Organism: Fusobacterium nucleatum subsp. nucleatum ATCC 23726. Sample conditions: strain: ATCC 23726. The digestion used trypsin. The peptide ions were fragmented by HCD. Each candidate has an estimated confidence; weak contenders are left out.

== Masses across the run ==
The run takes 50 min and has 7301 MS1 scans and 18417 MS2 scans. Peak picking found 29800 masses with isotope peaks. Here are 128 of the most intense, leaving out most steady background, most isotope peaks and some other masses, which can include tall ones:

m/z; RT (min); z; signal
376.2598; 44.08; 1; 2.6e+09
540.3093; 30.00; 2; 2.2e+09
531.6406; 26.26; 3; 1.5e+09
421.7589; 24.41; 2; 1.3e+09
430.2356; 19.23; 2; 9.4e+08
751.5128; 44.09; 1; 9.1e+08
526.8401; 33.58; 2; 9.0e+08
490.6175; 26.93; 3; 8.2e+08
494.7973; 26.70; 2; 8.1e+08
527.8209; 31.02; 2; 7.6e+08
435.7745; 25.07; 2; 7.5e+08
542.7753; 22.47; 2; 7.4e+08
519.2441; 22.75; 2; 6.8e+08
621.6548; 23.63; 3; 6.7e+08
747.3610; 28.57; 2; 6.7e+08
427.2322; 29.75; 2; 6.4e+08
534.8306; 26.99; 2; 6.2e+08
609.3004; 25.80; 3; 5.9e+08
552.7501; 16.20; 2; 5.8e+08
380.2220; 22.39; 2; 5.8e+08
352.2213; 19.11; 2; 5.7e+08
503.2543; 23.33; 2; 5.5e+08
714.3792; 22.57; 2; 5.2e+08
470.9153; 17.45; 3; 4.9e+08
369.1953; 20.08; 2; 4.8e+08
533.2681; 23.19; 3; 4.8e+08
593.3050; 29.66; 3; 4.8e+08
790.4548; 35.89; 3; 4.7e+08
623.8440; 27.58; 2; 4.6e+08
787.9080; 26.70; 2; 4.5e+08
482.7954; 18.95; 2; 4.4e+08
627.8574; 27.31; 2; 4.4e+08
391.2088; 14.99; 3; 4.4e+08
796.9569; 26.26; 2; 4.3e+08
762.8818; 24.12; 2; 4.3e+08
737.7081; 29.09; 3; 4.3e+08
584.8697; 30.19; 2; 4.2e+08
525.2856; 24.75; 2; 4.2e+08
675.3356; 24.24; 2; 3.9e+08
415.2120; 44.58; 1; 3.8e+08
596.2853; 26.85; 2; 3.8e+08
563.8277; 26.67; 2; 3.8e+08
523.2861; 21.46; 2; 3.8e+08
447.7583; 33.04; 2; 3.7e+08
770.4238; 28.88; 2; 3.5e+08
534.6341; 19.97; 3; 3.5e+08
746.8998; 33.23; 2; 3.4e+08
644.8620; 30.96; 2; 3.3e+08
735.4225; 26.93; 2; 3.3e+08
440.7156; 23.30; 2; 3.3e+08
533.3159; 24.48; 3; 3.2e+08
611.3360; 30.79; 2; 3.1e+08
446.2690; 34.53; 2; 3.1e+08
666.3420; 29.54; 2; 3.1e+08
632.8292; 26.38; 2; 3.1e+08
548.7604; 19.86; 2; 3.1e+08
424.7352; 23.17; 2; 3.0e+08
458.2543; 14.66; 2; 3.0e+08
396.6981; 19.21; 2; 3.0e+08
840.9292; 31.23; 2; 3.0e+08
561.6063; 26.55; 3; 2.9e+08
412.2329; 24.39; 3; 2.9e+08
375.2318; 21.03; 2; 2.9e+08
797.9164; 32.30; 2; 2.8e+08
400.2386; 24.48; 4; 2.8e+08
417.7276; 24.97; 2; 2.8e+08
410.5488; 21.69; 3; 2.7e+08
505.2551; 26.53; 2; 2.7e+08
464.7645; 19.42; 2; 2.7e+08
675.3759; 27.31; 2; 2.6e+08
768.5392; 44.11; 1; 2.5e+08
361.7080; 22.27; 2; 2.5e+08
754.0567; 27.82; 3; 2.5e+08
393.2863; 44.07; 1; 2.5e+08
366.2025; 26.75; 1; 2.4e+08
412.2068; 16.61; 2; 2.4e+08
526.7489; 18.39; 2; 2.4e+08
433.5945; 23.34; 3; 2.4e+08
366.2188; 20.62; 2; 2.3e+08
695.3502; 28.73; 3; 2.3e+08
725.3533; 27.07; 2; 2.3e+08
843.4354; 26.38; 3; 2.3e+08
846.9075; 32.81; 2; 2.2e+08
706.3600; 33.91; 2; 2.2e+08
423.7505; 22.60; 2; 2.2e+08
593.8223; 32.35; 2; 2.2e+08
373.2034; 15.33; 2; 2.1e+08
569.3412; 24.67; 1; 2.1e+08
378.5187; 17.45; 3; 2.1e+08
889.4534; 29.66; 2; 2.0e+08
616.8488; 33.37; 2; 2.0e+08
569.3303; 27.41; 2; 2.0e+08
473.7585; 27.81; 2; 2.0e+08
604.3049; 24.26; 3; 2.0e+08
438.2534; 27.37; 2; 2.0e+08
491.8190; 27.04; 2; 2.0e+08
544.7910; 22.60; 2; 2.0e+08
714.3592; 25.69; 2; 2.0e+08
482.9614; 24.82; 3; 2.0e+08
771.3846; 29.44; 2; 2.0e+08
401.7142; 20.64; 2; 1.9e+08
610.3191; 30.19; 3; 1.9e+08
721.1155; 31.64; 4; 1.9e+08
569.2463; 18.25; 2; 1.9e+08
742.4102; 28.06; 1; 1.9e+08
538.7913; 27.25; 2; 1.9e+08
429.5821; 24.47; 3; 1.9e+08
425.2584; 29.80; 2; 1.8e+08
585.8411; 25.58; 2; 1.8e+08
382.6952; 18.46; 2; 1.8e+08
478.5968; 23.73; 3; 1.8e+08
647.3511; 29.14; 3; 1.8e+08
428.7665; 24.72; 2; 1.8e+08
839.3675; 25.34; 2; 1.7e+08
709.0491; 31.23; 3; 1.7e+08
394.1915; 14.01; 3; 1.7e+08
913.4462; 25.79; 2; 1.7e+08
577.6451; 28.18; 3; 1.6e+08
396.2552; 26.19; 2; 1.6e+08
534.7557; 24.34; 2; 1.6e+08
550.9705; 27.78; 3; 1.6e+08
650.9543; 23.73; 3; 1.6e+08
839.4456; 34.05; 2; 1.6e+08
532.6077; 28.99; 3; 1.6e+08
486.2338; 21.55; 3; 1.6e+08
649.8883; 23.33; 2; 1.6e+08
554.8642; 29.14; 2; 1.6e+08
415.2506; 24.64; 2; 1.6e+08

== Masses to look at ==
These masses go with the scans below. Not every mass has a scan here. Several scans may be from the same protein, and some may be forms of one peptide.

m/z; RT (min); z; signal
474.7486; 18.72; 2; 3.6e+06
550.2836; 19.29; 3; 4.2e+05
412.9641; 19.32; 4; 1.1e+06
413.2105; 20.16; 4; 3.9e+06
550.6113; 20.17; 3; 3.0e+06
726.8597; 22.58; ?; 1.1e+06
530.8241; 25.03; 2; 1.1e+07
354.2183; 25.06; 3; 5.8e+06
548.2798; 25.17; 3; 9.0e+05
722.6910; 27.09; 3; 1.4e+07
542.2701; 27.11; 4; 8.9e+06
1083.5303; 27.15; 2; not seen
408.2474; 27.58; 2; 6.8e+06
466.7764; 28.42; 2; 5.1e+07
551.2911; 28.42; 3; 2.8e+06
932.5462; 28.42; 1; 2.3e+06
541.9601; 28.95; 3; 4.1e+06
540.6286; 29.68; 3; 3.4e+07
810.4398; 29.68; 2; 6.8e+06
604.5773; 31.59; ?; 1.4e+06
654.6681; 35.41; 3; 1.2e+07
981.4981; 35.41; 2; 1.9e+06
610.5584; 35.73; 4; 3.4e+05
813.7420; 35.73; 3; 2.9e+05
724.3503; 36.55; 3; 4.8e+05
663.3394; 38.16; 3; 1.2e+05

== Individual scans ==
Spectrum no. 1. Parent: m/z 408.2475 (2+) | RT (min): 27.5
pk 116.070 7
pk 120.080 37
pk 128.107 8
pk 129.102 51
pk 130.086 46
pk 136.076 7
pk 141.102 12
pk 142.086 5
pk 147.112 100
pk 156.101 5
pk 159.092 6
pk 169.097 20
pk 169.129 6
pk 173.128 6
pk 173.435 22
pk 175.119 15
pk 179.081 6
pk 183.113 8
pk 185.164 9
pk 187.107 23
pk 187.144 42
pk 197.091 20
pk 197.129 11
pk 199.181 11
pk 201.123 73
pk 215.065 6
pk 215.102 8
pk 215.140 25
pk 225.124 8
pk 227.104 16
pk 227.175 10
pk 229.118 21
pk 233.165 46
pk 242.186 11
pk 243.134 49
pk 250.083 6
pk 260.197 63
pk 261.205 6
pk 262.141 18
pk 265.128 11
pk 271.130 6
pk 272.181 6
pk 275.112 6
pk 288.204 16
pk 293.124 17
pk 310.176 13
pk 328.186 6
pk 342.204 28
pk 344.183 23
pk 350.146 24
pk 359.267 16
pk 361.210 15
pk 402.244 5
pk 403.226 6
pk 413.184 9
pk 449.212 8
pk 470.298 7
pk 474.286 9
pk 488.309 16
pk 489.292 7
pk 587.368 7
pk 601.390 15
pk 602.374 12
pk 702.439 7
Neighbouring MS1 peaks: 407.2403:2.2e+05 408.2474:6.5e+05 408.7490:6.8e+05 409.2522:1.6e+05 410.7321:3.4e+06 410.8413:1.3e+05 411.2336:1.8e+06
Peptide matches:
#1 [Acetyl]-ATLEVLK [0.85]
Source protein: glycerophosphodiester phosphodiesterase (glpQ, D5REY0)
Labelled peaks:
pk 116.070 7 <none>
pk 120.080 37 <none>
pk 128.107 8 <none>
pk 129.102 51 <y1-H2O>
pk 130.086 46 <y1-NH3>
pk 136.076 7 <none>
pk 141.102 12 <none>
pk 142.086 5 <none>
pk 147.112 100 <y1>
pk 156.101 5 <none>
pk 159.092 6 <none>
pk 169.097 20 <none>
pk 169.129 6 <none>
pk 173.128 6 <none>
pk 173.435 22 <none>
pk 175.119 15 <none>
pk 179.081 6 <none>
pk 183.113 8 <none>
pk 185.164 9 <none>
pk 187.107 23 <a2>
pk 187.144 42 <none>
pk 197.091 20 <b2-H2O>
pk 197.129 11 <none>
pk 199.181 11 <none>
pk 201.123 73 <none>
pk 215.065 6 <none>
pk 215.102 8 <b2>
pk 215.140 25 <none>
pk 225.124 8 <none>
pk 227.104 16 <none>
pk 227.175 10 <none>
pk 229.118 21 <none>
pk 233.165 46 <none>
pk 242.186 11 <y2-H2O>
pk 243.134 49 <none>
pk 250.083 6 <none>
pk 260.197 63 <y2>
pk 261.205 6 <none>
pk 262.141 18 <none>
pk 265.128 11 <none>
pk 271.130 6 <none>
pk 272.181 6 <none>
pk 275.112 6 <none>
pk 288.204 16 <none>
pk 293.124 17 <none>
pk 310.176 13 <b3-H2O>
pk 328.186 6 <b3>
pk 342.204 28 <int. LEV>
pk 344.183 23 <int. TLE>
pk 350.146 24 <none>
pk 359.267 16 <y3>
pk 361.210 15 <none>
pk 402.244 5 <none>
pk 403.226 6 <none>
pk 413.184 9 <none>
pk 449.212 8 <none>
pk 470.298 7 <y4-H2O>
pk 474.286 9 <none>
pk 488.309 16 <y4>
pk 489.292 7 <none>
pk 587.368 7 <none>
pk 601.390 15 <y5>
pk 602.374 12 <none>
pk 702.439 7 <y6>

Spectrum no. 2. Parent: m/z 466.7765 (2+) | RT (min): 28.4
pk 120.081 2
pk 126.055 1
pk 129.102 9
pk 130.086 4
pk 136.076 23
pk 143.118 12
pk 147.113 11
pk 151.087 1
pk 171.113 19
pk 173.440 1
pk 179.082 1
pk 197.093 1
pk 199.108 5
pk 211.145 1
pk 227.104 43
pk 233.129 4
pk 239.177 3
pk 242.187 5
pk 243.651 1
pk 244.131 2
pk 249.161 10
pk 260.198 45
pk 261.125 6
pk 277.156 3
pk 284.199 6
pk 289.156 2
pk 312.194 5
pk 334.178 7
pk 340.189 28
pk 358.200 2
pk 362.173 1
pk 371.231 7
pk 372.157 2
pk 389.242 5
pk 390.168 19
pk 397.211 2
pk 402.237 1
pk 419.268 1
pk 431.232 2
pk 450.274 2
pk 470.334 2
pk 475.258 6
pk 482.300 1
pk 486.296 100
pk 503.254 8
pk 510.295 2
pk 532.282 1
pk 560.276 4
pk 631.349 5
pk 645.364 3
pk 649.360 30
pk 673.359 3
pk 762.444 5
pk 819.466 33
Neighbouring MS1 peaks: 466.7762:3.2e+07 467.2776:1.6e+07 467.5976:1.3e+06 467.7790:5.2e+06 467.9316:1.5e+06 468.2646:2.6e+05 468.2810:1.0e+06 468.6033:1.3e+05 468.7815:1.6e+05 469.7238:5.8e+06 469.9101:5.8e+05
Peptide matches:
#1 IGIYPEIK [0.99]
Source protein: glycerophosphodiester phosphodiesterase (glpQ, D5REY0)
Labelled peaks:
pk 120.081 2 <none>
pk 126.055 1 <none>
pk 129.102 9 <y1-H2O>
pk 130.086 4 <y1-NH3>
pk 136.076 23 <Imm-Y>
pk 143.118 12 <a2>
pk 147.113 11 <y1>
pk 151.087 1 <none>
pk 171.113 19 <b2>
pk 173.440 1 <none>
pk 179.082 1 <none>
pk 197.093 1 <none>
pk 199.108 5 <int. PE-CO>
pk 211.145 1 <none>
pk 227.104 43 <int. PE>
pk 233.129 4 <int. YP-CO>
pk 239.177 3 <none>
pk 242.187 5 <y2-H2O>
pk 243.651 1 <y4 2+>
pk 244.131 2 <none>
pk 249.161 10 <int. IY-CO>
pk 260.198 45 <y2>
pk 261.125 6 <int. YP>
pk 277.156 3 <int. IY>
pk 284.199 6 <b3>
pk 289.156 2 <none>
pk 312.194 5 <none>
pk 334.178 7 <int. GIY>
pk 340.189 28 <int. PEI>
pk 358.200 2 <none>
pk 362.173 1 <none>
pk 371.231 7 <y3-H2O>
pk 372.157 2 <int. YPE-H2O>
pk 389.242 5 <y3>
pk 390.168 19 <int. YPE>
pk 397.211 2 <none>
pk 402.237 1 <none>
pk 419.268 1 <none>
pk 431.232 2 <int. GIYP>
pk 450.274 2 <none>
pk 470.334 2 <none>
pk 475.258 6 <none>
pk 482.300 1 <none>
pk 486.296 100 <y4>
pk 503.254 8 <int. IYPE>
pk 510.295 2 <none>
pk 532.282 1 <none>
pk 560.276 4 <none>
pk 631.349 5 <y5-H2O>
pk 645.364 3 <a6>
pk 649.360 30 <y5>
pk 673.359 3 <b6>
pk 762.444 5 <y6>
pk 819.466 33 <y7>

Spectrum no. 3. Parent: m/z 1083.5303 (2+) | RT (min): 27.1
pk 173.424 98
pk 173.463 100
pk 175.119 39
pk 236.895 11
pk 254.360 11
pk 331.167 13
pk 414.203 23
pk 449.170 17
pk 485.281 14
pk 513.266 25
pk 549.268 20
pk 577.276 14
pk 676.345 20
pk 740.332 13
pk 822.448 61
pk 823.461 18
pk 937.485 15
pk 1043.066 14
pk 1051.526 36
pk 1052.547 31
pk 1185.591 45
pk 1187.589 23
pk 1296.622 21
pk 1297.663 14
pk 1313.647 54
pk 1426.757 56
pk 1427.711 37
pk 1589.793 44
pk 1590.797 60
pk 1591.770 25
Peptide matches:
#1 KSDM[Oxidation]VYLQTFDYNELKR [0.99]
Source protein: glycerophosphodiester phosphodiesterase (glpQ, D5REY0)
Labelled peaks:
pk 173.424 98 <none>
pk 173.463 100 <none>
pk 175.119 39 <y1>
pk 236.895 11 <none>
pk 254.360 11 <none>
pk 331.167 13 <b3>
pk 414.203 23 <none>
pk 449.170 17 <int. SDM[Oxidation]V>
pk 485.281 14 <none>
pk 513.266 25 <b5-CH4SO>
pk 549.268 20 <a5>
pk 577.276 14 <b5>
pk 676.345 20 <none>
pk 740.332 13 <b6>
pk 822.448 61 <y6>
pk 823.461 18 <none>
pk 937.485 15 <y7>
pk 1043.066 14 <none>
pk 1051.526 36 <none>
pk 1052.547 31 <none>
pk 1185.591 45 <y9>
pk 1187.589 23 <none>
pk 1296.622 21 <y10-NH3>
pk 1297.663 14 <none>
pk 1313.647 54 <y10>
pk 1426.757 56 <y11>
pk 1427.711 37 <none>
pk 1589.793 44 <y12>
pk 1590.797 60 <y12 iso1>
pk 1591.770 25 <none>

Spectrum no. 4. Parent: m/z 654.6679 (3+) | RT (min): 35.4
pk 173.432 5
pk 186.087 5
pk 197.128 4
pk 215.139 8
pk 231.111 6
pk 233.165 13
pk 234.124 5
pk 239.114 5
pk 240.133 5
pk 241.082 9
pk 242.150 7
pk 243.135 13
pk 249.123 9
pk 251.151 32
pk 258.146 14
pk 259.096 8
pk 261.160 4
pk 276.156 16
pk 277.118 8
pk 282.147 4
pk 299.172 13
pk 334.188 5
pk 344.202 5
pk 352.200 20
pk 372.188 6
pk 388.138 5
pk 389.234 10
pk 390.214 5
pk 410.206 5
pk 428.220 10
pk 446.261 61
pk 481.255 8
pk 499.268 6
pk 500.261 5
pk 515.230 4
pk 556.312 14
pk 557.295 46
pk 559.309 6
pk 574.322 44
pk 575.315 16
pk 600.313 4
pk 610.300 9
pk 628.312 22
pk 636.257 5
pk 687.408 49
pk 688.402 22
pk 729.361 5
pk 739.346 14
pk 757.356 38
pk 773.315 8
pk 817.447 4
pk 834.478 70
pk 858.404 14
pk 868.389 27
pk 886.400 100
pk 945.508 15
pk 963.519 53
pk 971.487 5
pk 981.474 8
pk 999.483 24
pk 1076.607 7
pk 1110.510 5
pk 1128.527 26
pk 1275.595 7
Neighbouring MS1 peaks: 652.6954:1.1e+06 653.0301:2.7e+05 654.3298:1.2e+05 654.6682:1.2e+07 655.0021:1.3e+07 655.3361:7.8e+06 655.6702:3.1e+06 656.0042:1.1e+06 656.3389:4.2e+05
Peptide matches:
#1 LHTFEEEIEFIQGLEK [0.98]
Source protein: glycerophosphodiester phosphodiesterase (glpQ, D5REY0)
Labelled peaks:
pk 173.432 5 <none>
pk 186.087 5 <int. QG>
pk 197.128 4 <none>
pk 215.139 8 <int. EI-CO>
pk 231.111 6 <none>
pk 233.165 13 <int. FI-CO>
pk 234.124 5 <none>
pk 239.114 5 <int. HT>
pk 240.133 5 <none>
pk 241.082 9 <int. EE-H2O>
pk 242.150 7 <int. IQ>
pk 243.135 13 <int. EI>
pk 249.123 9 <int. TF>
pk 251.151 32 <b2>
pk 258.146 14 <y2-H2O>
pk 259.096 8 <int. EE>
pk 261.160 4 <int. FI>
pk 276.156 16 <y2>
pk 277.118 8 <int. FE>
pk 282.147 4 <none>
pk 299.172 13 <int. IQG>
pk 334.188 5 <b3-H2O>
pk 344.202 5 <none>
pk 352.200 20 <b3>
pk 372.188 6 <none>
pk 388.138 5 <int. EEE>
pk 389.234 10 <none>
pk 390.214 5 <none>
pk 410.206 5 <none>
pk 428.220 10 <none>
pk 446.261 61 <y4>
pk 481.255 8 <b4-H2O>
pk 499.268 6 <b4>
pk 500.261 5 <none>
pk 515.230 4 <int. HTFE>
pk 556.312 14 <y5-H2O>
pk 557.295 46 <y5-NH3>
pk 559.309 6 <none>
pk 574.322 44 <y5>
pk 575.315 16 <none>
pk 600.313 4 <a5>
pk 610.300 9 <b5-H2O>
pk 628.312 22 <b5>
pk 636.257 5 <none>
pk 687.408 49 <y6>
pk 688.402 22 <none>
pk 729.361 5 <a6>
pk 739.346 14 <b6-H2O>
pk 757.356 38 <b6>
pk 773.315 8 <none>
pk 817.447 4 <y7-NH3>
pk 834.478 70 <y7>
pk 858.404 14 <a7>
pk 868.389 27 <b7-H2O>
pk 886.400 100 <b7>
pk 945.508 15 <y8-H2O>
pk 963.519 53 <y8>
pk 971.487 5 <a8>
pk 981.474 8 <b8-H2O>
pk 999.483 24 <b8>
pk 1076.607 7 <y9>
pk 1110.510 5 <b9-H2O>
pk 1128.527 26 <b9>
pk 1275.595 7 <b10>

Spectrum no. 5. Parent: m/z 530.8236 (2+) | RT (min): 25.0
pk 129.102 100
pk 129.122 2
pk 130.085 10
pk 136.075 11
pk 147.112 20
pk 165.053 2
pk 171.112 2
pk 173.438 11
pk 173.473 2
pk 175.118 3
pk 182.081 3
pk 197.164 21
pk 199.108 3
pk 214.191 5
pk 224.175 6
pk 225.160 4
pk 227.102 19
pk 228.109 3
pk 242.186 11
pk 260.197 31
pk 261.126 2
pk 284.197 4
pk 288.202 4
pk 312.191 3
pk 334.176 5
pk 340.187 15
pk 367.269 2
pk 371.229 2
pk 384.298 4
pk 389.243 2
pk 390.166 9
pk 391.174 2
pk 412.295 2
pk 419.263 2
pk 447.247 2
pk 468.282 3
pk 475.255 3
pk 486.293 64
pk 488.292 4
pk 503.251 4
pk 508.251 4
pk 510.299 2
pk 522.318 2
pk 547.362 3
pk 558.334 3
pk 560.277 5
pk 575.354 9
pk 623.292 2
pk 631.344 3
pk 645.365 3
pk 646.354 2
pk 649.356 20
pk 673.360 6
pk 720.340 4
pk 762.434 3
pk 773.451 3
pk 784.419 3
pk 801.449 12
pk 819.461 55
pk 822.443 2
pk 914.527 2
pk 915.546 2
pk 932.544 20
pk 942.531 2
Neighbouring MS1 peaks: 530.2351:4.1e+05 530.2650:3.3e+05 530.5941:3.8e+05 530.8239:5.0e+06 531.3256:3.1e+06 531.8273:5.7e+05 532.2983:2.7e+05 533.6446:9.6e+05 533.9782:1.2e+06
Compared with scan 2, this peptide measures about 128.09 Da heavier. Shared peaks include that scan's y1, y2, y3, y4, y5, y6 and y7. Moved by the same mass: scan 2's b3 to 412.295 (b4 here), b6 to 801.449 (b7 here).
Peptide matches:
#1 KIGIYPEIK [0.99]
Source protein: glycerophosphodiester phosphodiesterase (glpQ, D5REY0)
Labelled peaks:
pk 129.102 100 <y1-H2O>
pk 129.122 2 <none>
pk 130.085 10 <y1-NH3>
pk 136.075 11 <Imm-Y>
pk 147.112 20 <y1>
pk 165.053 2 <none>
pk 171.112 2 <int. IG>
pk 173.438 11 <none>
pk 173.473 2 <none>
pk 175.118 3 <none>
pk 182.081 3 <none>
pk 197.164 21 <none>
pk 199.108 3 <int. PE-CO>
pk 214.191 5 <a2>
pk 224.175 6 <b2-H2O>
pk 225.160 4 <b2-NH3>
pk 227.102 19 <int. PE>
pk 228.109 3 <none>
pk 242.186 11 <b2>
pk 260.197 31 <y2>
pk 261.126 2 <none>
pk 284.197 4 <int. IGI>
pk 288.202 4 <none>
pk 312.191 3 <none>
pk 334.176 5 <int. GIY>
pk 340.187 15 <int. PEI>
pk 367.269 2 <none>
pk 371.229 2 <y3-H2O>
pk 384.298 4 <a4>
pk 389.243 2 <y3>
pk 390.166 9 <int. YPE>
pk 391.174 2 <none>
pk 412.295 2 <b4>
pk 419.263 2 <none>
pk 447.247 2 <none>
pk 468.282 3 <y4-H2O>
pk 475.255 3 <none>
pk 486.293 64 <y4>
pk 488.292 4 <none>
pk 503.251 4 <int. IYPE>
pk 508.251 4 <none>
pk 510.299 2 <none>
pk 522.318 2 <precursor-NH3 2+>
pk 547.362 3 <a5>
pk 558.334 3 <b5-NH3>
pk 560.277 5 <none>
pk 575.354 9 <b5>
pk 623.292 2 <none>
pk 631.344 3 <y5-H2O>
pk 645.365 3 <none>
pk 646.354 2 <none>
pk 649.356 20 <y5>
pk 673.360 6 <none>
pk 720.340 4 <none>
pk 762.434 3 <y6>
pk 773.451 3 <a7>
pk 784.419 3 <b7-NH3>
pk 801.449 12 <b7>
pk 819.461 55 <y7>
pk 822.443 2 <none>
pk 914.527 2 <b8>
pk 915.546 2 <none>
pk 932.544 20 <y8>
pk 942.531 2 <none>

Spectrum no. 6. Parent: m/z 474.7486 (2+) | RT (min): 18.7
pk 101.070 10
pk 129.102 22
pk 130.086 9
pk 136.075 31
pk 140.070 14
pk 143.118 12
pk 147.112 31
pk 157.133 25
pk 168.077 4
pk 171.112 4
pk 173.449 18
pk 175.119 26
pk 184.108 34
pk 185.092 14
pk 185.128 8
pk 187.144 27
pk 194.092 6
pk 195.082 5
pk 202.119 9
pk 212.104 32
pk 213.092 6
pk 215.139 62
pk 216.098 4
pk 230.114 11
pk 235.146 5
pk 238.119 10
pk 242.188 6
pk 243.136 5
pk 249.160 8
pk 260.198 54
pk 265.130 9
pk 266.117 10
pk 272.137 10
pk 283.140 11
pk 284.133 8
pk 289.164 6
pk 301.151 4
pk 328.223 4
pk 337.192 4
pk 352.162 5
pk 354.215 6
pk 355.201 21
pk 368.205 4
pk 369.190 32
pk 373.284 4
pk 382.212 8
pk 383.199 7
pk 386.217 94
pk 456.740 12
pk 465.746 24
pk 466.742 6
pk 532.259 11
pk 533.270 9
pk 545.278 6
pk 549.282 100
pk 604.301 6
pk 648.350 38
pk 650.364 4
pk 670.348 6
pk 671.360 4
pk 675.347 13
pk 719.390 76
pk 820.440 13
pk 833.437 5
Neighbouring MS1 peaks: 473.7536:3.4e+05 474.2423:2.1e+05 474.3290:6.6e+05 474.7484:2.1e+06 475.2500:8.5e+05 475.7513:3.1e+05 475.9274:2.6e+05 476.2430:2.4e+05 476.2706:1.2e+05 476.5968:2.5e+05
Peptide matches:
#1 QTAVYPNR [0.99]
Source protein: glycerophosphodiester phosphodiesterase (glpQ, D5REY0)
Labelled peaks:
pk 101.070 10 <a1>
pk 129.102 22 <none>
pk 130.086 9 <none>
pk 136.075 31 <Imm-Y>
pk 140.070 14 <none>
pk 143.118 12 <none>
pk 147.112 31 <none>
pk 157.133 25 <none>
pk 168.077 4 <none>
pk 171.112 4 <none>
pk 173.449 18 <none>
pk 175.119 26 <y1>
pk 184.108 34 <none>
pk 185.092 14 <none>
pk 185.128 8 <none>
pk 187.144 27 <none>
pk 194.092 6 <none>
pk 195.082 5 <none>
pk 202.119 9 <a2>
pk 212.104 32 <b2-H2O>
pk 213.092 6 <b2-NH3>
pk 215.139 62 <none>
pk 216.098 4 <none>
pk 230.114 11 <b2>
pk 235.146 5 <none>
pk 238.119 10 <none>
pk 242.188 6 <none>
pk 243.136 5 <none>
pk 249.160 8 <none>
pk 260.198 54 <none>
pk 265.130 9 <none>
pk 266.117 10 <none>
pk 272.137 10 <y2-NH3>
pk 283.140 11 <b3-H2O>
pk 284.133 8 <none>
pk 289.164 6 <y2>
pk 301.151 4 <b3>
pk 328.223 4 <none>
pk 337.192 4 <none>
pk 352.162 5 <none>
pk 354.215 6 <none>
pk 355.201 21 <none>
pk 368.205 4 <y3-H2O>
pk 369.190 32 <y3-NH3>
pk 373.284 4 <none>
pk 382.212 8 <b4-H2O>
pk 383.199 7 <b4-NH3>
pk 386.217 94 <y3>
pk 456.740 12 <none>
pk 465.746 24 <precursor-H2O 2+>
pk 466.742 6 <none>
pk 532.259 11 <y4-NH3>
pk 533.270 9 <none>
pk 545.278 6 <b5-H2O>
pk 549.282 100 <y4>
pk 604.301 6 <none>
pk 648.350 38 <y5>
pk 650.364 4 <none>
pk 670.348 6 <none>
pk 671.360 4 <none>
pk 675.347 13 <none>
pk 719.390 76 <y6>
pk 820.440 13 <y7>
pk 833.437 5 <none>

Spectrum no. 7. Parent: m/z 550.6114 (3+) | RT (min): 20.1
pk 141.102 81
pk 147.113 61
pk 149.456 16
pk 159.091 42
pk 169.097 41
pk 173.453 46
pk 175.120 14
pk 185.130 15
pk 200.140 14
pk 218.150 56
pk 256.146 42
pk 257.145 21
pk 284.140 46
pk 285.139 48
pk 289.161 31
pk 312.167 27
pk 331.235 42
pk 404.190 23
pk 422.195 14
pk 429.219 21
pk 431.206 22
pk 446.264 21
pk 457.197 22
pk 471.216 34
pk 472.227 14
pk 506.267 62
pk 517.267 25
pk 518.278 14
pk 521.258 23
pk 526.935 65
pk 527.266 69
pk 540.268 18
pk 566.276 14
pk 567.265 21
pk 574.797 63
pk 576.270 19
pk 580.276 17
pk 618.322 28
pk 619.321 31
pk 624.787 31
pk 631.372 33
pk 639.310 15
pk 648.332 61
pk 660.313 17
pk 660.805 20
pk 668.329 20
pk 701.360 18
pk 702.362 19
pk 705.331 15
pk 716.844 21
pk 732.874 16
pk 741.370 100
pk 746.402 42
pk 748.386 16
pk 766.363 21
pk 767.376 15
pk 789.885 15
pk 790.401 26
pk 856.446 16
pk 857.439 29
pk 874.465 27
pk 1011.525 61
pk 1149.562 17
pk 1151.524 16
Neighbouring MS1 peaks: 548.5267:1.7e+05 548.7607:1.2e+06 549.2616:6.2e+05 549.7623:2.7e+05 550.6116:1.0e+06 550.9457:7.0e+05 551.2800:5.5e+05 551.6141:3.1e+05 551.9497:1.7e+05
Peptide matches:
#1 APWFHHQN[Deamidated]GKDIAK [0.98]
Source protein: glycerophosphodiester phosphodiesterase (glpQ, D5REY0)
Labelled peaks:
pk 141.102 81 <a2>
pk 147.113 61 <y1>
pk 149.456 16 <none>
pk 159.091 42 <Imm-W>
pk 169.097 41 <b2>
pk 173.453 46 <none>
pk 175.120 14 <none>
pk 185.130 15 <int. IA>
pk 200.140 14 <y2-H2O>
pk 218.150 56 <y2>
pk 256.146 42 <int. PW-CO>
pk 257.145 21 <none>
pk 284.140 46 <int. PW>
pk 285.139 48 <none>
pk 289.161 31 <none>
pk 312.167 27 <none>
pk 331.235 42 <y3>
pk 404.190 23 <none>
pk 422.195 14 <int. FHH>
pk 429.219 21 <y8-NH3 2+>
pk 431.206 22 <int. PWF>
pk 446.264 21 <y4>
pk 457.197 22 <none>
pk 471.216 34 <int. WFH>
pk 472.227 14 <none>
pk 506.267 62 <y9 2+>
pk 517.267 25 <none>
pk 518.278 14 <none>
pk 521.258 23 <none>
pk 526.935 65 <y13 3+>
pk 527.266 69 <y13 3+ iso1>
pk 540.268 18 <none>
pk 566.276 14 <y10-NH3 2+>
pk 567.265 21 <none>
pk 574.797 63 <y10 2+>
pk 576.270 19 <none>
pk 580.276 17 <none>
pk 618.322 28 <none>
pk 619.321 31 <none>
pk 624.787 31 <none>
pk 631.372 33 <y6>
pk 639.310 15 <b5>
pk 648.332 61 <y11 2+>
pk 660.313 17 <none>
pk 660.805 20 <none>
pk 668.329 20 <none>
pk 701.360 18 <none>
pk 702.362 19 <none>
pk 705.331 15 <int. PWFHH>
pk 716.844 21 <b12 2+>
pk 732.874 16 <none>
pk 741.370 100 <y12 2+>
pk 746.402 42 <y7>
pk 748.386 16 <none>
pk 766.363 21 <none>
pk 767.376 15 <none>
pk 789.885 15 <y13 2+>
pk 790.401 26 <none>
pk 856.446 16 <y8-H2O>
pk 857.439 29 <y8-NH3>
pk 874.465 27 <y8>
pk 1011.525 61 <y9>
pk 1149.562 17 <none>
pk 1151.524 16 <none>

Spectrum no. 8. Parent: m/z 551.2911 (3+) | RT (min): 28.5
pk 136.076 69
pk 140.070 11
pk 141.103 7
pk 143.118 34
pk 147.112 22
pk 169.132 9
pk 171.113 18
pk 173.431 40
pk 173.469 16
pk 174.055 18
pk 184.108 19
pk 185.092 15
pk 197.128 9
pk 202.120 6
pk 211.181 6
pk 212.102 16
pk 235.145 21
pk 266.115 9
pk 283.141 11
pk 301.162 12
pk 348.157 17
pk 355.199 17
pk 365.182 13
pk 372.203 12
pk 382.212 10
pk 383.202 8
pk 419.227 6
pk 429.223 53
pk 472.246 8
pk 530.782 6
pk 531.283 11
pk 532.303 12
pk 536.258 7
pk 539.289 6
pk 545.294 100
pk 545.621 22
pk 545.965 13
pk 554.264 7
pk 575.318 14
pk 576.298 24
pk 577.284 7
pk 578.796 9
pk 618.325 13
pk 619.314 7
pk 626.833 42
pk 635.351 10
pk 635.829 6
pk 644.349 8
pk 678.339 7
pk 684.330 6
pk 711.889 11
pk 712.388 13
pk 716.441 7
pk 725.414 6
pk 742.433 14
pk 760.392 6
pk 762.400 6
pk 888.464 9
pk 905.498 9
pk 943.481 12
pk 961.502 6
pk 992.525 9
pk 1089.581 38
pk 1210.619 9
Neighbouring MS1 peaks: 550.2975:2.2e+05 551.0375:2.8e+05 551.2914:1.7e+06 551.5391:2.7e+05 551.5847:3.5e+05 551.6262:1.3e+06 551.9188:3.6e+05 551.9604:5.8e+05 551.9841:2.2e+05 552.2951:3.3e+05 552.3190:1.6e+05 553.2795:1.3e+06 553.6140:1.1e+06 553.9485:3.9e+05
Peptide matches:
#1 QTAVYPNRFPLW[Dioxidation]K [0.90]
Source protein: glycerophosphodiester phosphodiesterase (glpQ, D5REY0)
Labelled peaks:
pk 136.076 69 <Imm-Y>
pk 140.070 11 <none>
pk 141.103 7 <none>
pk 143.118 34 <int. AV-CO>
pk 147.112 22 <y1>
pk 169.132 9 <none>
pk 171.113 18 <int. AV>
pk 173.431 40 <none>
pk 173.469 16 <none>
pk 174.055 18 <none>
pk 184.108 19 <none>
pk 185.092 15 <none>
pk 197.128 9 <none>
pk 202.120 6 <a2>
pk 211.181 6 <none>
pk 212.102 16 <b2-H2O>
pk 235.145 21 <none>
pk 266.115 9 <none>
pk 283.141 11 <b3-H2O>
pk 301.162 12 <none>
pk 348.157 17 <y2-NH3>
pk 355.199 17 <none>
pk 365.182 13 <y2>
pk 372.203 12 <none>
pk 382.212 10 <b4-H2O>
pk 383.202 8 <none>
pk 419.227 6 <none>
pk 429.223 53 <none>
pk 472.246 8 <none>
pk 530.782 6 <none>
pk 531.283 11 <none>
pk 532.303 12 <none>
pk 536.258 7 <none>
pk 539.289 6 <none>
pk 545.294 100 <y8 2+>
pk 545.621 22 <precursor-NH3 3+>
pk 545.965 13 <none>
pk 554.264 7 <none>
pk 575.318 14 <y4>
pk 576.298 24 <none>
pk 577.284 7 <none>
pk 578.796 9 <b10-H2O 2+>
pk 618.325 13 <none>
pk 619.314 7 <none>
pk 626.833 42 <y9 2+>
pk 635.351 10 <none>
pk 635.829 6 <b11-NH3 2+>
pk 644.349 8 <b11 2+>
pk 678.339 7 <none>
pk 684.330 6 <none>
pk 711.889 11 <y11 2+>
pk 712.388 13 <y11 2+ iso1>
pk 716.441 7 <none>
pk 725.414 6 <none>
pk 742.433 14 <none>
pk 760.392 6 <none>
pk 762.400 6 <y12 2+>
pk 888.464 9 <none>
pk 905.498 9 <none>
pk 943.481 12 <none>
pk 961.502 6 <none>
pk 992.525 9 <y7>
pk 1089.581 38 <y8>
pk 1210.619 9 <none>

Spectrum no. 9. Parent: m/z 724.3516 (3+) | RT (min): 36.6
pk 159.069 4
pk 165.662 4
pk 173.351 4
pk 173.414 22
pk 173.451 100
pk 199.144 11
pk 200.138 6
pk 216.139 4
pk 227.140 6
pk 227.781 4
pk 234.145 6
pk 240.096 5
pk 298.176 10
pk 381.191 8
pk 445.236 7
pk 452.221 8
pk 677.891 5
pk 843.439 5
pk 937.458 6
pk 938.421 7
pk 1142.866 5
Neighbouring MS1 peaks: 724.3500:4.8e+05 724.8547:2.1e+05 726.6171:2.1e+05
Peptide matches:
#1 [Acetyl]-ALAFAQQADYLEQDLAM[Oxidation]SK [0.40]
Source protein: glycerophosphodiester phosphodiesterase (glpQ, D5REY0), if the peptide is right
Labelled peaks:
pk 159.069 4 <none>
pk 165.662 4 <none>
pk 173.351 4 <none>
pk 173.414 22 <none>
pk 173.451 100 <none>
pk 199.144 11 <a2>
pk 200.138 6 <none>
pk 216.139 4 <none>
pk 227.140 6 <b2>
pk 227.781 4 <none>
pk 234.145 6 <y2>
pk 240.096 5 <none>
pk 298.176 10 <b3>
pk 381.191 8 <none>
pk 445.236 7 <none>
pk 452.221 8 <y4>
pk 677.891 5 <none>
pk 843.439 5 <b8>
pk 937.458 6 <none>
pk 938.421 7 <none>
pk 1142.866 5 <none>

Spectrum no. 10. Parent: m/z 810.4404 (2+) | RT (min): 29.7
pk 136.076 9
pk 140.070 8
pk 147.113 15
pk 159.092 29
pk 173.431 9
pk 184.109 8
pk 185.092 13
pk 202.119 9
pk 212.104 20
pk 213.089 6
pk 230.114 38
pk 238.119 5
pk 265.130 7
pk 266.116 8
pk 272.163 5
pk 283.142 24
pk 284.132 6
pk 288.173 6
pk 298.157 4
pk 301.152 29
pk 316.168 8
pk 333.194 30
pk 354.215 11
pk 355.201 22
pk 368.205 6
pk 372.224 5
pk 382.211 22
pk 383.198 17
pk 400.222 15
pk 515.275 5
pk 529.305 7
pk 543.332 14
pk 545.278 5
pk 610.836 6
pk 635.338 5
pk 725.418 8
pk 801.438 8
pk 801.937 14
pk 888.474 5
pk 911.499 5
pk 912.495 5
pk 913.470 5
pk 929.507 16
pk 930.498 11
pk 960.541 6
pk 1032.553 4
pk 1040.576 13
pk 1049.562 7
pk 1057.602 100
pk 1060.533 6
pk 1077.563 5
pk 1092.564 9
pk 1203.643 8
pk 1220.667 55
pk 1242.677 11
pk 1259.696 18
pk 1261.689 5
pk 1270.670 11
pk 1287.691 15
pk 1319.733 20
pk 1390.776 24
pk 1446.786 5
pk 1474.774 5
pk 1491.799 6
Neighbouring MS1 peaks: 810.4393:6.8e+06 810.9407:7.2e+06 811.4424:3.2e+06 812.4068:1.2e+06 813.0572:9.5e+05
Compared with scan 8, this peptide measures about 31.99 Da lighter. The peaks in common include scan 8's y1. Moved by the same mass, divided by the ion's charge: scan 8's y2 to 333.194, y4 to 543.332, y7 to 960.541, y8 to 1057.602, y8 2+ to 529.305.
Peptide matches:
#1 QTAVYPNRFPLWK [0.99]
Source protein: glycerophosphodiester phosphodiesterase (glpQ, D5REY0)
Labelled peaks:
pk 136.076 9 <Imm-Y>
pk 140.070 8 <none>
pk 147.113 15 <y1>
pk 159.092 29 <Imm-W>
pk 173.431 9 <none>
pk 184.109 8 <none>
pk 185.092 13 <none>
pk 202.119 9 <a2>
pk 212.104 20 <b2-H2O>
pk 213.089 6 <b2-NH3>
pk 230.114 38 <b2>
pk 238.119 5 <none>
pk 265.130 7 <none>
pk 266.116 8 <none>
pk 272.163 5 <int. TAV>
pk 283.142 24 <b3-H2O>
pk 284.132 6 <none>
pk 288.173 6 <none>
pk 298.157 4 <none>
pk 301.152 29 <b3>
pk 316.168 8 <y2-NH3>
pk 333.194 30 <y2>
pk 354.215 11 <none>
pk 355.201 22 <none>
pk 368.205 6 <int. PNR>
pk 372.224 5 <a4>
pk 382.211 22 <b4-H2O>
pk 383.198 17 <b4-NH3>
pk 400.222 15 <b4>
pk 515.275 5 <int. PNRF>
pk 529.305 7 <y8 2+>
pk 543.332 14 <y4>
pk 545.278 5 <b5-H2O>
pk 610.836 6 <y9 2+>
pk 635.338 5 <b11-H2O 2+>
pk 725.418 8 <int. PNRFPL>
pk 801.438 8 <precursor-H2O 2+>
pk 801.937 14 <precursor-NH3 2+>
pk 888.474 5 <none>
pk 911.499 5 <none>
pk 912.495 5 <none>
pk 913.470 5 <none>
pk 929.507 16 <none>
pk 930.498 11 <none>
pk 960.541 6 <y7>
pk 1032.553 4 <none>
pk 1040.576 13 <y8-NH3>
pk 1049.562 7 <a9>
pk 1057.602 100 <y8>
pk 1060.533 6 <b9-NH3>
pk 1077.563 5 <b9>
pk 1092.564 9 <none>
pk 1203.643 8 <y9-NH3>
pk 1220.667 55 <y9>
pk 1242.677 11 <none>
pk 1259.696 18 <a11>
pk 1261.689 5 <none>
pk 1270.670 11 <b11-NH3>
pk 1287.691 15 <b11>
pk 1319.733 20 <y10>
pk 1390.776 24 <y11>
pk 1446.786 5 <none>
pk 1474.774 5 <none>
pk 1491.799 6 <none>

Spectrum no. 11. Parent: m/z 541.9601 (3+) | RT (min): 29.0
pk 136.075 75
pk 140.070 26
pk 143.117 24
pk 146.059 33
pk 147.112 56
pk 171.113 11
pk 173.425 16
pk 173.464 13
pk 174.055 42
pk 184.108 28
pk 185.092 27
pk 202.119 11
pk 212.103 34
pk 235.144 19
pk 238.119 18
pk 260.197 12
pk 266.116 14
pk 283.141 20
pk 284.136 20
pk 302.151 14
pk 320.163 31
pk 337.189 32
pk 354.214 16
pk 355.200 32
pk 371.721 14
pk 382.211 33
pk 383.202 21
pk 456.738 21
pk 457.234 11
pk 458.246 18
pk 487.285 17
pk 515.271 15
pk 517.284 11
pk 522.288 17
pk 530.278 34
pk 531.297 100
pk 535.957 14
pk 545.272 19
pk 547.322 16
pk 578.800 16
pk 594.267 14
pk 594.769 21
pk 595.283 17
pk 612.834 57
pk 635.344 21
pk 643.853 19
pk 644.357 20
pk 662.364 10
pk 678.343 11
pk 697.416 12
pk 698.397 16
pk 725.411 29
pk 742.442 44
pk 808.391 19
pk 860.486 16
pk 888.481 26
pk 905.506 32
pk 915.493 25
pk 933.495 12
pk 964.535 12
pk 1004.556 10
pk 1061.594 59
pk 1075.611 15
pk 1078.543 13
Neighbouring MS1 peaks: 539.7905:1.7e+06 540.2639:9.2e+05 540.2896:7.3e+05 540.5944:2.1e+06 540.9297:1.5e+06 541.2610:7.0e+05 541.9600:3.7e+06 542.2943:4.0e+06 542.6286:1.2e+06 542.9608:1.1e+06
Relative to scan 10, this peptide measures about 3.99 Da heavier. Shared peaks include scan 10's y1. Shifted by that mass, divided by the ion's charge: that scan's y2 to 337.189, y4 to 547.322, y7 to 964.535, y8 to 1061.594, y8 2+ to 531.297.
Peptide matches:
#1 QTAVYPNRFPLW[Trp->Kynurenin]K [0.90]
Source protein: glycerophosphodiester phosphodiesterase (glpQ, D5REY0)
Labelled peaks:
pk 136.075 75 <Imm-Y>
pk 140.070 26 <none>
pk 143.117 24 <int. AV-CO>
pk 146.059 33 <none>
pk 147.112 56 <y1>
pk 171.113 11 <int. AV>
pk 173.425 16 <none>
pk 173.464 13 <none>
pk 174.055 42 <none>
pk 184.108 28 <none>
pk 185.092 27 <none>
pk 202.119 11 <a2>
pk 212.103 34 <b2-H2O>
pk 235.144 19 <none>
pk 238.119 18 <none>
pk 260.197 12 <none>
pk 266.116 14 <none>
pk 283.141 20 <b3-H2O>
pk 284.136 20 <none>
pk 302.151 14 <none>
pk 320.163 31 <y2-NH3>
pk 337.189 32 <y2>
pk 354.214 16 <none>
pk 355.200 32 <none>
pk 371.721 14 <none>
pk 382.211 33 <b4-H2O>
pk 383.202 21 <none>
pk 456.738 21 <b8-H2O 2+>
pk 457.234 11 <b8-NH3 2+>
pk 458.246 18 <none>
pk 487.285 17 <none>
pk 515.271 15 <int. PNRF>
pk 517.284 11 <none>
pk 522.288 17 <none>
pk 530.278 34 <b9-H2O 2+>
pk 531.297 100 <y8 2+>
pk 535.957 14 <precursor-H2O 3+>
pk 545.272 19 <b5-H2O>
pk 547.322 16 <y4>
pk 578.800 16 <b10-H2O 2+>
pk 594.267 14 <none>
pk 594.769 21 <none>
pk 595.283 17 <none>
pk 612.834 57 <y9 2+>
pk 635.344 21 <b11-H2O 2+>
pk 643.853 19 <none>
pk 644.357 20 <b11 2+>
pk 662.364 10 <y10 2+>
pk 678.343 11 <none>
pk 697.416 12 <none>
pk 698.397 16 <none>
pk 725.411 29 <int. PNRFPL>
pk 742.442 44 <none>
pk 808.391 19 <none>
pk 860.486 16 <none>
pk 888.481 26 <none>
pk 905.506 32 <none>
pk 915.493 25 <none>
pk 933.495 12 <none>
pk 964.535 12 <y7>
pk 1004.556 10 <none>
pk 1061.594 59 <y8>
pk 1075.611 15 <none>
pk 1078.543 13 <none>

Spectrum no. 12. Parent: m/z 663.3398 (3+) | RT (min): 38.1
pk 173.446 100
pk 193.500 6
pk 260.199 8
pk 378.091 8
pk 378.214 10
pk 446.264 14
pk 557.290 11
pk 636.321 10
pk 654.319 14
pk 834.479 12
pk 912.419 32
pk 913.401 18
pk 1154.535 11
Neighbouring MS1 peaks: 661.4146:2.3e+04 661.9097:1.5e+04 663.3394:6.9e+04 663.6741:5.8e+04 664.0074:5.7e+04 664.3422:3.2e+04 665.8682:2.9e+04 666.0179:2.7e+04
Peptide matches:
#1 [Delta:H(2)C(2)]-LHTFEEEIEFIQGLEK [0.40]
Source protein: glycerophosphodiester phosphodiesterase (glpQ, D5REY0), if the peptide is right
Labelled peaks:
pk 173.446 100 <none>
pk 193.500 6 <none>
pk 260.199 8 <none>
pk 378.091 8 <none>
pk 378.214 10 <b3>
pk 446.264 14 <y4>
pk 557.290 11 <y5-NH3>
pk 636.321 10 <b5-H2O>
pk 654.319 14 <b5>
pk 834.479 12 <y7>
pk 912.419 32 <b7>
pk 913.401 18 <none>
pk 1154.535 11 <b9>

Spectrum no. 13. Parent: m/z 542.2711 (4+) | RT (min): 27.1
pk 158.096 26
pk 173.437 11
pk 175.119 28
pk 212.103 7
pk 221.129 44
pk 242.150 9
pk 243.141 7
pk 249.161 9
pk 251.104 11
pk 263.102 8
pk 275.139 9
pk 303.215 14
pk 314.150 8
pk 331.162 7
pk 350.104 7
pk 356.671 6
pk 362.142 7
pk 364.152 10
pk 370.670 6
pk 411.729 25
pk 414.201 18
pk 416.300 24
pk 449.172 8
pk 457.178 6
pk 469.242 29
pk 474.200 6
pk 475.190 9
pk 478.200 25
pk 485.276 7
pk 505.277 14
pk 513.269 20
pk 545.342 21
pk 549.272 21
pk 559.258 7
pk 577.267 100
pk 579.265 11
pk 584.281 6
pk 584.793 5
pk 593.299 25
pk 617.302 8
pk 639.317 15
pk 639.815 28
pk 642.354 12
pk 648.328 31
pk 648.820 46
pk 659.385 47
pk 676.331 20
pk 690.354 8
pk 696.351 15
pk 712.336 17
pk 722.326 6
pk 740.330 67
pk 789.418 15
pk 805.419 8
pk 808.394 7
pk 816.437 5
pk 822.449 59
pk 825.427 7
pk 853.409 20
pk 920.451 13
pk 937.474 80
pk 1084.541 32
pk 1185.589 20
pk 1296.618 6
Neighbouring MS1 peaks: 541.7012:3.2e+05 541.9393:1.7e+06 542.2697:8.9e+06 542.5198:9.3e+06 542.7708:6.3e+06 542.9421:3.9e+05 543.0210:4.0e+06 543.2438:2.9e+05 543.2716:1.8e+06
Same neutral mass as scan 3, in a different charge state and at about the same time. Recurring here: that scan's b3, b5, b6, y1, y6, y7 and y9.
Peptide matches:
#1 KSDM[Oxidation]VYLQTFDYNELKR [0.99]
Source protein: glycerophosphodiester phosphodiesterase (glpQ, D5REY0)
Labelled peaks:
pk 158.096 26 <none>
pk 173.437 11 <none>
pk 175.119 28 <y1>
pk 212.103 7 <none>
pk 221.129 44 <none>
pk 242.150 9 <int. LQ>
pk 243.141 7 <none>
pk 249.161 9 <none>
pk 251.104 11 <none>
pk 263.102 8 <int. FD>
pk 275.139 9 <none>
pk 303.215 14 <y2>
pk 314.150 8 <none>
pk 331.162 7 <b3>
pk 350.104 7 <int. SDM[Oxidation]>
pk 356.671 6 <none>
pk 362.142 7 <none>
pk 364.152 10 <int. TFD>
pk 370.670 6 <b6 2+>
pk 411.729 25 <y6 2+>
pk 414.201 18 <b4-CH4SO>
pk 416.300 24 <y3>
pk 449.172 8 <int. SDM[Oxidation]V>
pk 457.178 6 <none>
pk 469.242 29 <y7 2+>
pk 474.200 6 <none>
pk 475.190 9 <none>
pk 478.200 25 <b4>
pk 485.276 7 <int. NELK>
pk 505.277 14 <none>
pk 513.269 20 <b5-CH4SO>
pk 545.342 21 <y4>
pk 549.272 21 <a5>
pk 559.258 7 <b5-H2O>
pk 577.267 100 <b5>
pk 579.265 11 <none>
pk 584.281 6 <none>
pk 584.793 5 <y9-NH3 2+>
pk 593.299 25 <y9 2+>
pk 617.302 8 <none>
pk 639.317 15 <none>
pk 639.815 28 <none>
pk 642.354 12 <y5-NH3>
pk 648.328 31 <y10-H2O 2+>
pk 648.820 46 <y10-NH3 2+>
pk 659.385 47 <y5>
pk 676.331 20 <b6-CH4SO>
pk 690.354 8 <none>
pk 696.351 15 <none>
pk 712.336 17 <a6>
pk 722.326 6 <b6-H2O>
pk 740.330 67 <b6>
pk 789.418 15 <b7-CH4SO>
pk 805.419 8 <y6-NH3>
pk 808.394 7 <none>
pk 816.437 5 <none>
pk 822.449 59 <y6>
pk 825.427 7 <none>
pk 853.409 20 <b7>
pk 920.451 13 <y7-NH3>
pk 937.474 80 <y7>
pk 1084.541 32 <y8>
pk 1185.589 20 <y9>
pk 1296.618 6 <y10-NH3>

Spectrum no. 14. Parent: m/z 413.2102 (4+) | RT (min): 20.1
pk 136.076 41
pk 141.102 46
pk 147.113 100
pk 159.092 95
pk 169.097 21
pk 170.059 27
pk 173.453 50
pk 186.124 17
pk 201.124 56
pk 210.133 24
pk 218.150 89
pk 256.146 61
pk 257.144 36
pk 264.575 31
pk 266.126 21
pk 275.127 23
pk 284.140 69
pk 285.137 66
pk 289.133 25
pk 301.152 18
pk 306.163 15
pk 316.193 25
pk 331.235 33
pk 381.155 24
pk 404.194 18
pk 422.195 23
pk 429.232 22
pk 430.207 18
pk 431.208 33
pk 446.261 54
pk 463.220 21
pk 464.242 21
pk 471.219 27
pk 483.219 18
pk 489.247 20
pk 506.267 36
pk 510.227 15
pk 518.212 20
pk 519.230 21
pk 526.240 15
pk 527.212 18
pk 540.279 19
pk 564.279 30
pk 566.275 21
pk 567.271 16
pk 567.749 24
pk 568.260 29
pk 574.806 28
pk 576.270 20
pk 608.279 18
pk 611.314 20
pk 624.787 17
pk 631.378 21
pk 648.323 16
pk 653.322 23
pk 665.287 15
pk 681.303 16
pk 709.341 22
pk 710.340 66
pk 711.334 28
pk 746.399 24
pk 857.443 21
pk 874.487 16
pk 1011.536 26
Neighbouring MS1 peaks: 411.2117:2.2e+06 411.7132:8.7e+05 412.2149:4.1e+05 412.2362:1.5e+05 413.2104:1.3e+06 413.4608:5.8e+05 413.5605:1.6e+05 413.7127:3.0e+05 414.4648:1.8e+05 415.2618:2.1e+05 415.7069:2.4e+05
Same neutral mass as scan 7, in a different charge state and at about the same time. The peaks in common include that scan's y1, y2, y3, y4, y6, y7, y9 2+ and y11 2+.
Peptide matches:
#1 APWFHHQN[Deamidated]GKDIAK [0.99]
Source protein: glycerophosphodiester phosphodiesterase (glpQ, D5REY0)
Labelled peaks:
pk 136.076 41 <none>
pk 141.102 46 <a2>
pk 147.113 100 <y1>
pk 159.092 95 <Imm-W>
pk 169.097 21 <b2>
pk 170.059 27 <none>
pk 173.453 50 <none>
pk 186.124 17 <none>
pk 201.124 56 <y2-NH3>
pk 210.133 24 <none>
pk 218.150 89 <y2>
pk 256.146 61 <none>
pk 257.144 36 <none>
pk 264.575 31 <none>
pk 266.126 21 <none>
pk 275.127 23 <none>
pk 284.140 69 <none>
pk 285.137 66 <none>
pk 289.133 25 <none>
pk 301.152 18 <int. N[Deamidated]GK>
pk 306.163 15 <none>
pk 316.193 25 <y6 2+>
pk 331.235 33 <y3>
pk 381.155 24 <none>
pk 404.194 18 <none>
pk 422.195 23 <int. FHH>
pk 429.232 22 <y4-NH3>
pk 430.207 18 <none>
pk 431.208 33 <int. PWF>
pk 446.261 54 <y4>
pk 463.220 21 <none>
pk 464.242 21 <none>
pk 471.219 27 <none>
pk 483.219 18 <none>
pk 489.247 20 <none>
pk 506.267 36 <y9 2+>
pk 510.227 15 <b8 2+>
pk 518.212 20 <int. HHQN[Deamidated]>
pk 519.230 21 <none>
pk 526.240 15 <none>
pk 527.212 18 <none>
pk 540.279 19 <none>
pk 564.279 30 <none>
pk 566.275 21 <y10-NH3 2+>
pk 567.271 16 <none>
pk 567.749 24 <none>
pk 568.260 29 <none>
pk 574.806 28 <none>
pk 576.270 20 <none>
pk 608.279 18 <none>
pk 611.314 20 <none>
pk 624.787 17 <none>
pk 631.378 21 <y6>
pk 648.323 16 <y11 2+>
pk 653.322 23 <none>
pk 665.287 15 <none>
pk 681.303 16 <none>
pk 709.341 22 <none>
pk 710.340 66 <none>
pk 711.334 28 <none>
pk 746.399 24 <y7>
pk 857.443 21 <y8-NH3>
pk 874.487 16 <none>
pk 1011.536 26 <none>

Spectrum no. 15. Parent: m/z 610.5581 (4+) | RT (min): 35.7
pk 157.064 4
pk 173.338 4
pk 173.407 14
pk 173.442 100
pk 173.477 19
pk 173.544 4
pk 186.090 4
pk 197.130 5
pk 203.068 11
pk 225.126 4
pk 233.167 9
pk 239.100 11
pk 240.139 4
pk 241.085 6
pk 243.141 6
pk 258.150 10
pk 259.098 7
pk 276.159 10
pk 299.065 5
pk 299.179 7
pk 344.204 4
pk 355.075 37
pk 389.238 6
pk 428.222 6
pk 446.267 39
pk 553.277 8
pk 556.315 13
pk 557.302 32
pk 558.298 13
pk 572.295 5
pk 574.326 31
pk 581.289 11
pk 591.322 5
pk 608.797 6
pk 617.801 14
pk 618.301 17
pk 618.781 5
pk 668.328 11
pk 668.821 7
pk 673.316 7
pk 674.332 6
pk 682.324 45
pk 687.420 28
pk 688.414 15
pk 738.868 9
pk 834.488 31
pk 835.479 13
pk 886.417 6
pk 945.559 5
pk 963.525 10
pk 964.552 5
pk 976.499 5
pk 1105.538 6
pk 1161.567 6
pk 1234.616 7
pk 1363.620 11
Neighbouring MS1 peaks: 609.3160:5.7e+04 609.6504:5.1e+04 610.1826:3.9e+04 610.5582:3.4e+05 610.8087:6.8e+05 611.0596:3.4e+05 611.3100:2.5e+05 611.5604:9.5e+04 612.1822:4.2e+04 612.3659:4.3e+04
Compared with scan 4, the neutral mass is about 477.22 Da heavier. Shared peaks include scan 4's y2, y4, y5, y6, y7 and y8. Shifted by that mass: scan 4's b4 to 976.499 (b8 here), b5 to 1105.538 (b9 here), b7 to 1363.620 (b11 here).
Peptide matches:
#1 SDFKLHTFEEEIEFIQGLEK [0.99]
Source protein: glycerophosphodiester phosphodiesterase (glpQ, D5REY0)
Labelled peaks:
pk 157.064 4 <none>
pk 173.338 4 <none>
pk 173.407 14 <none>
pk 173.442 100 <none>
pk 173.477 19 <none>
pk 173.544 4 <none>
pk 186.090 4 <int. QG>
pk 197.130 5 <none>
pk 203.068 11 <b2>
pk 225.126 4 <none>
pk 233.167 9 <none>
pk 239.100 11 <none>
pk 240.139 4 <none>
pk 241.085 6 <int. EE-H2O>
pk 243.141 6 <none>
pk 258.150 10 <y2-H2O>
pk 259.098 7 <int. EE>
pk 276.159 10 <y2>
pk 299.065 5 <none>
pk 299.179 7 <none>
pk 344.204 4 <y6 2+>
pk 355.075 37 <none>
pk 389.238 6 <y3>
pk 428.222 6 <int. QGLE>
pk 446.267 39 <y4>
pk 553.277 8 <b9 2+>
pk 556.315 13 <y5-H2O>
pk 557.302 32 <y5-NH3>
pk 558.298 13 <none>
pk 572.295 5 <none>
pk 574.326 31 <y5>
pk 581.289 11 <none>
pk 591.322 5 <b5>
pk 608.797 6 <b10-H2O 2+>
pk 617.801 14 <b10 2+>
pk 618.301 17 <b10 2+ iso1>
pk 618.781 5 <none>
pk 668.328 11 <none>
pk 668.821 7 <none>
pk 673.316 7 <b11-H2O 2+>
pk 674.332 6 <none>
pk 682.324 45 <b11 2+>
pk 687.420 28 <y6>
pk 688.414 15 <none>
pk 738.868 9 <b12 2+>
pk 834.488 31 <y7>
pk 835.479 13 <none>
pk 886.417 6 <none>
pk 945.559 5 <none>
pk 963.525 10 <y8>
pk 964.552 5 <none>
pk 976.499 5 <b8>
pk 1105.538 6 <b9>
pk 1161.567 6 <none>
pk 1234.616 7 <none>
pk 1363.620 11 <b11>

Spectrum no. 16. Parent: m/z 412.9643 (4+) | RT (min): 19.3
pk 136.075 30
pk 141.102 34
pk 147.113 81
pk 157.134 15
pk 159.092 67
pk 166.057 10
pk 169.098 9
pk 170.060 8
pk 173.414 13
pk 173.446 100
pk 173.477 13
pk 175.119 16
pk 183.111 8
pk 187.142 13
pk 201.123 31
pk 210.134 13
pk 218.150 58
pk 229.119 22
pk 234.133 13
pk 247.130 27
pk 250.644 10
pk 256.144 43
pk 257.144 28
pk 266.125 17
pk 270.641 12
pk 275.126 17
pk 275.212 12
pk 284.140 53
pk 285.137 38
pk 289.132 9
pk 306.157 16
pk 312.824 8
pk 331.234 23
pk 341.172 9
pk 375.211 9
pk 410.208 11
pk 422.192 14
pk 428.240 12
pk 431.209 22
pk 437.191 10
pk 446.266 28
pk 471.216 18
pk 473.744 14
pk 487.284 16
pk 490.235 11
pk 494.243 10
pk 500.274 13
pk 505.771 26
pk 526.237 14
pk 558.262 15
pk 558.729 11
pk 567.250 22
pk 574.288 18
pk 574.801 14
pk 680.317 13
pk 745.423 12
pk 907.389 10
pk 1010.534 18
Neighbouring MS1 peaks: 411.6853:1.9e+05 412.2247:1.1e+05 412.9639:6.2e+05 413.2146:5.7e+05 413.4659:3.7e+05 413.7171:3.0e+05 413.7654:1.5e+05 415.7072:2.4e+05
Relative to scan 14, this peptide measures about 0.98 Da lighter. Recurring here: scan 14's b2, y1, y2, y3 and y4. Moved by the same mass, divided by the ion's charge: that scan's y7 to 745.423, y9 2+ to 505.771.
Peptide matches:
#1 APWFHHQNGKDIAK [0.99]
Source protein: glycerophosphodiester phosphodiesterase (glpQ, D5REY0)
Labelled peaks:
pk 136.075 30 <none>
pk 141.102 34 <a2>
pk 147.113 81 <y1>
pk 157.134 15 <none>
pk 159.092 67 <Imm-W>
pk 166.057 10 <none>
pk 169.098 9 <b2>
pk 170.060 8 <none>
pk 173.414 13 <none>
pk 173.446 100 <none>
pk 173.477 13 <none>
pk 175.119 16 <none>
pk 183.111 8 <none>
pk 187.142 13 <none>
pk 201.123 31 <y2-NH3>
pk 210.134 13 <none>
pk 218.150 58 <y2>
pk 229.119 22 <none>
pk 234.133 13 <none>
pk 247.130 27 <none>
pk 250.644 10 <none>
pk 256.144 43 <none>
pk 257.144 28 <none>
pk 266.125 17 <none>
pk 270.641 12 <none>
pk 275.126 17 <none>
pk 275.212 12 <none>
pk 284.140 53 <none>
pk 285.137 38 <none>
pk 289.132 9 <none>
pk 306.157 16 <none>
pk 312.824 8 <none>
pk 331.234 23 <y3>
pk 341.172 9 <none>
pk 375.211 9 <none>
pk 410.208 11 <none>
pk 422.192 14 <int. FHH>
pk 428.240 12 <y8-H2O 2+>
pk 431.209 22 <int. PWF>
pk 437.191 10 <int. HQNG>
pk 446.266 28 <y4>
pk 471.216 18 <int. WFH>
pk 473.744 14 <none>
pk 487.284 16 <none>
pk 490.235 11 <none>
pk 494.243 10 <none>
pk 500.274 13 <none>
pk 505.771 26 <y9 2+>
pk 526.237 14 <none>
pk 558.262 15 <none>
pk 558.729 11 <none>
pk 567.250 22 <none>
pk 574.288 18 <none>
pk 574.801 14 <none>
pk 680.317 13 <none>
pk 745.423 12 <y7>
pk 907.389 10 <none>
pk 1010.534 18 <y9>

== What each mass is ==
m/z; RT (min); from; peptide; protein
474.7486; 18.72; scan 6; QTAVYPNR; glpQ
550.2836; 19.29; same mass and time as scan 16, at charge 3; APWFHHQNGKDIAK; glpQ
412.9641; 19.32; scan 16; APWFHHQNGKDIAK; glpQ
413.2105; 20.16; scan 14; APWFHHQN[Deamidated]GKDIAK; glpQ
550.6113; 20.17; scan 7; APWFHHQN[Deamidated]GKDIAK; glpQ
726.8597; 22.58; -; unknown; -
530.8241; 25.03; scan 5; KIGIYPEIK; glpQ
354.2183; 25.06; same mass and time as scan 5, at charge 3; KIGIYPEIK; glpQ
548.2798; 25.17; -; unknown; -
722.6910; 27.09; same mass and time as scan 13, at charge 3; KSDM[Oxidation]VYLQTFDYNELKR; glpQ
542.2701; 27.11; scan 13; KSDM[Oxidation]VYLQTFDYNELKR; glpQ
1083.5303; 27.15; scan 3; KSDM[Oxidation]VYLQTFDYNELKR; glpQ
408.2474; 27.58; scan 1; [Acetyl]-ATLEVLK; glpQ
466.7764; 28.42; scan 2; IGIYPEIK; glpQ
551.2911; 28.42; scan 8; QTAVYPNRFPLW[Dioxidation]K; glpQ
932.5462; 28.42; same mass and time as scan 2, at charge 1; IGIYPEIK; glpQ
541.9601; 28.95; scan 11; QTAVYPNRFPLW[Trp->Kynurenin]K; glpQ
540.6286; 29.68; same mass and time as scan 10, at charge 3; QTAVYPNRFPLWK; glpQ
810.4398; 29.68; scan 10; QTAVYPNRFPLWK; glpQ
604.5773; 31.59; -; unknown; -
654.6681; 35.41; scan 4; LHTFEEEIEFIQGLEK; glpQ
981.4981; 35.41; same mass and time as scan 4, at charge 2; LHTFEEEIEFIQGLEK; glpQ
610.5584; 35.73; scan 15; SDFKLHTFEEEIEFIQGLEK; glpQ
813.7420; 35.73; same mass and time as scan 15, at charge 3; SDFKLHTFEEEIEFIQGLEK; glpQ
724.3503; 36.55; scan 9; [Acetyl]-ALAFAQQADYLEQDLAM[Oxidation]SK (only a guess); glpQ, if the peptide is right
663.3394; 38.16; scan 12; [Delta:H(2)C(2)]-LHTFEEEIEFIQGLEK (only a guess); glpQ, if the peptide is right

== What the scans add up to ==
- Scans 1, 2, 3, 4, 5, 6, 7, 8, 10, 11, 13, 14, 15 and 16: 9 peptides of glycerophosphodiester phosphodiesterase (glpQ, D5REY0). These scans cover residues 122-154, 159-188 and 195-211 of its 357 residues. Scans 9 and 12 may belong here too.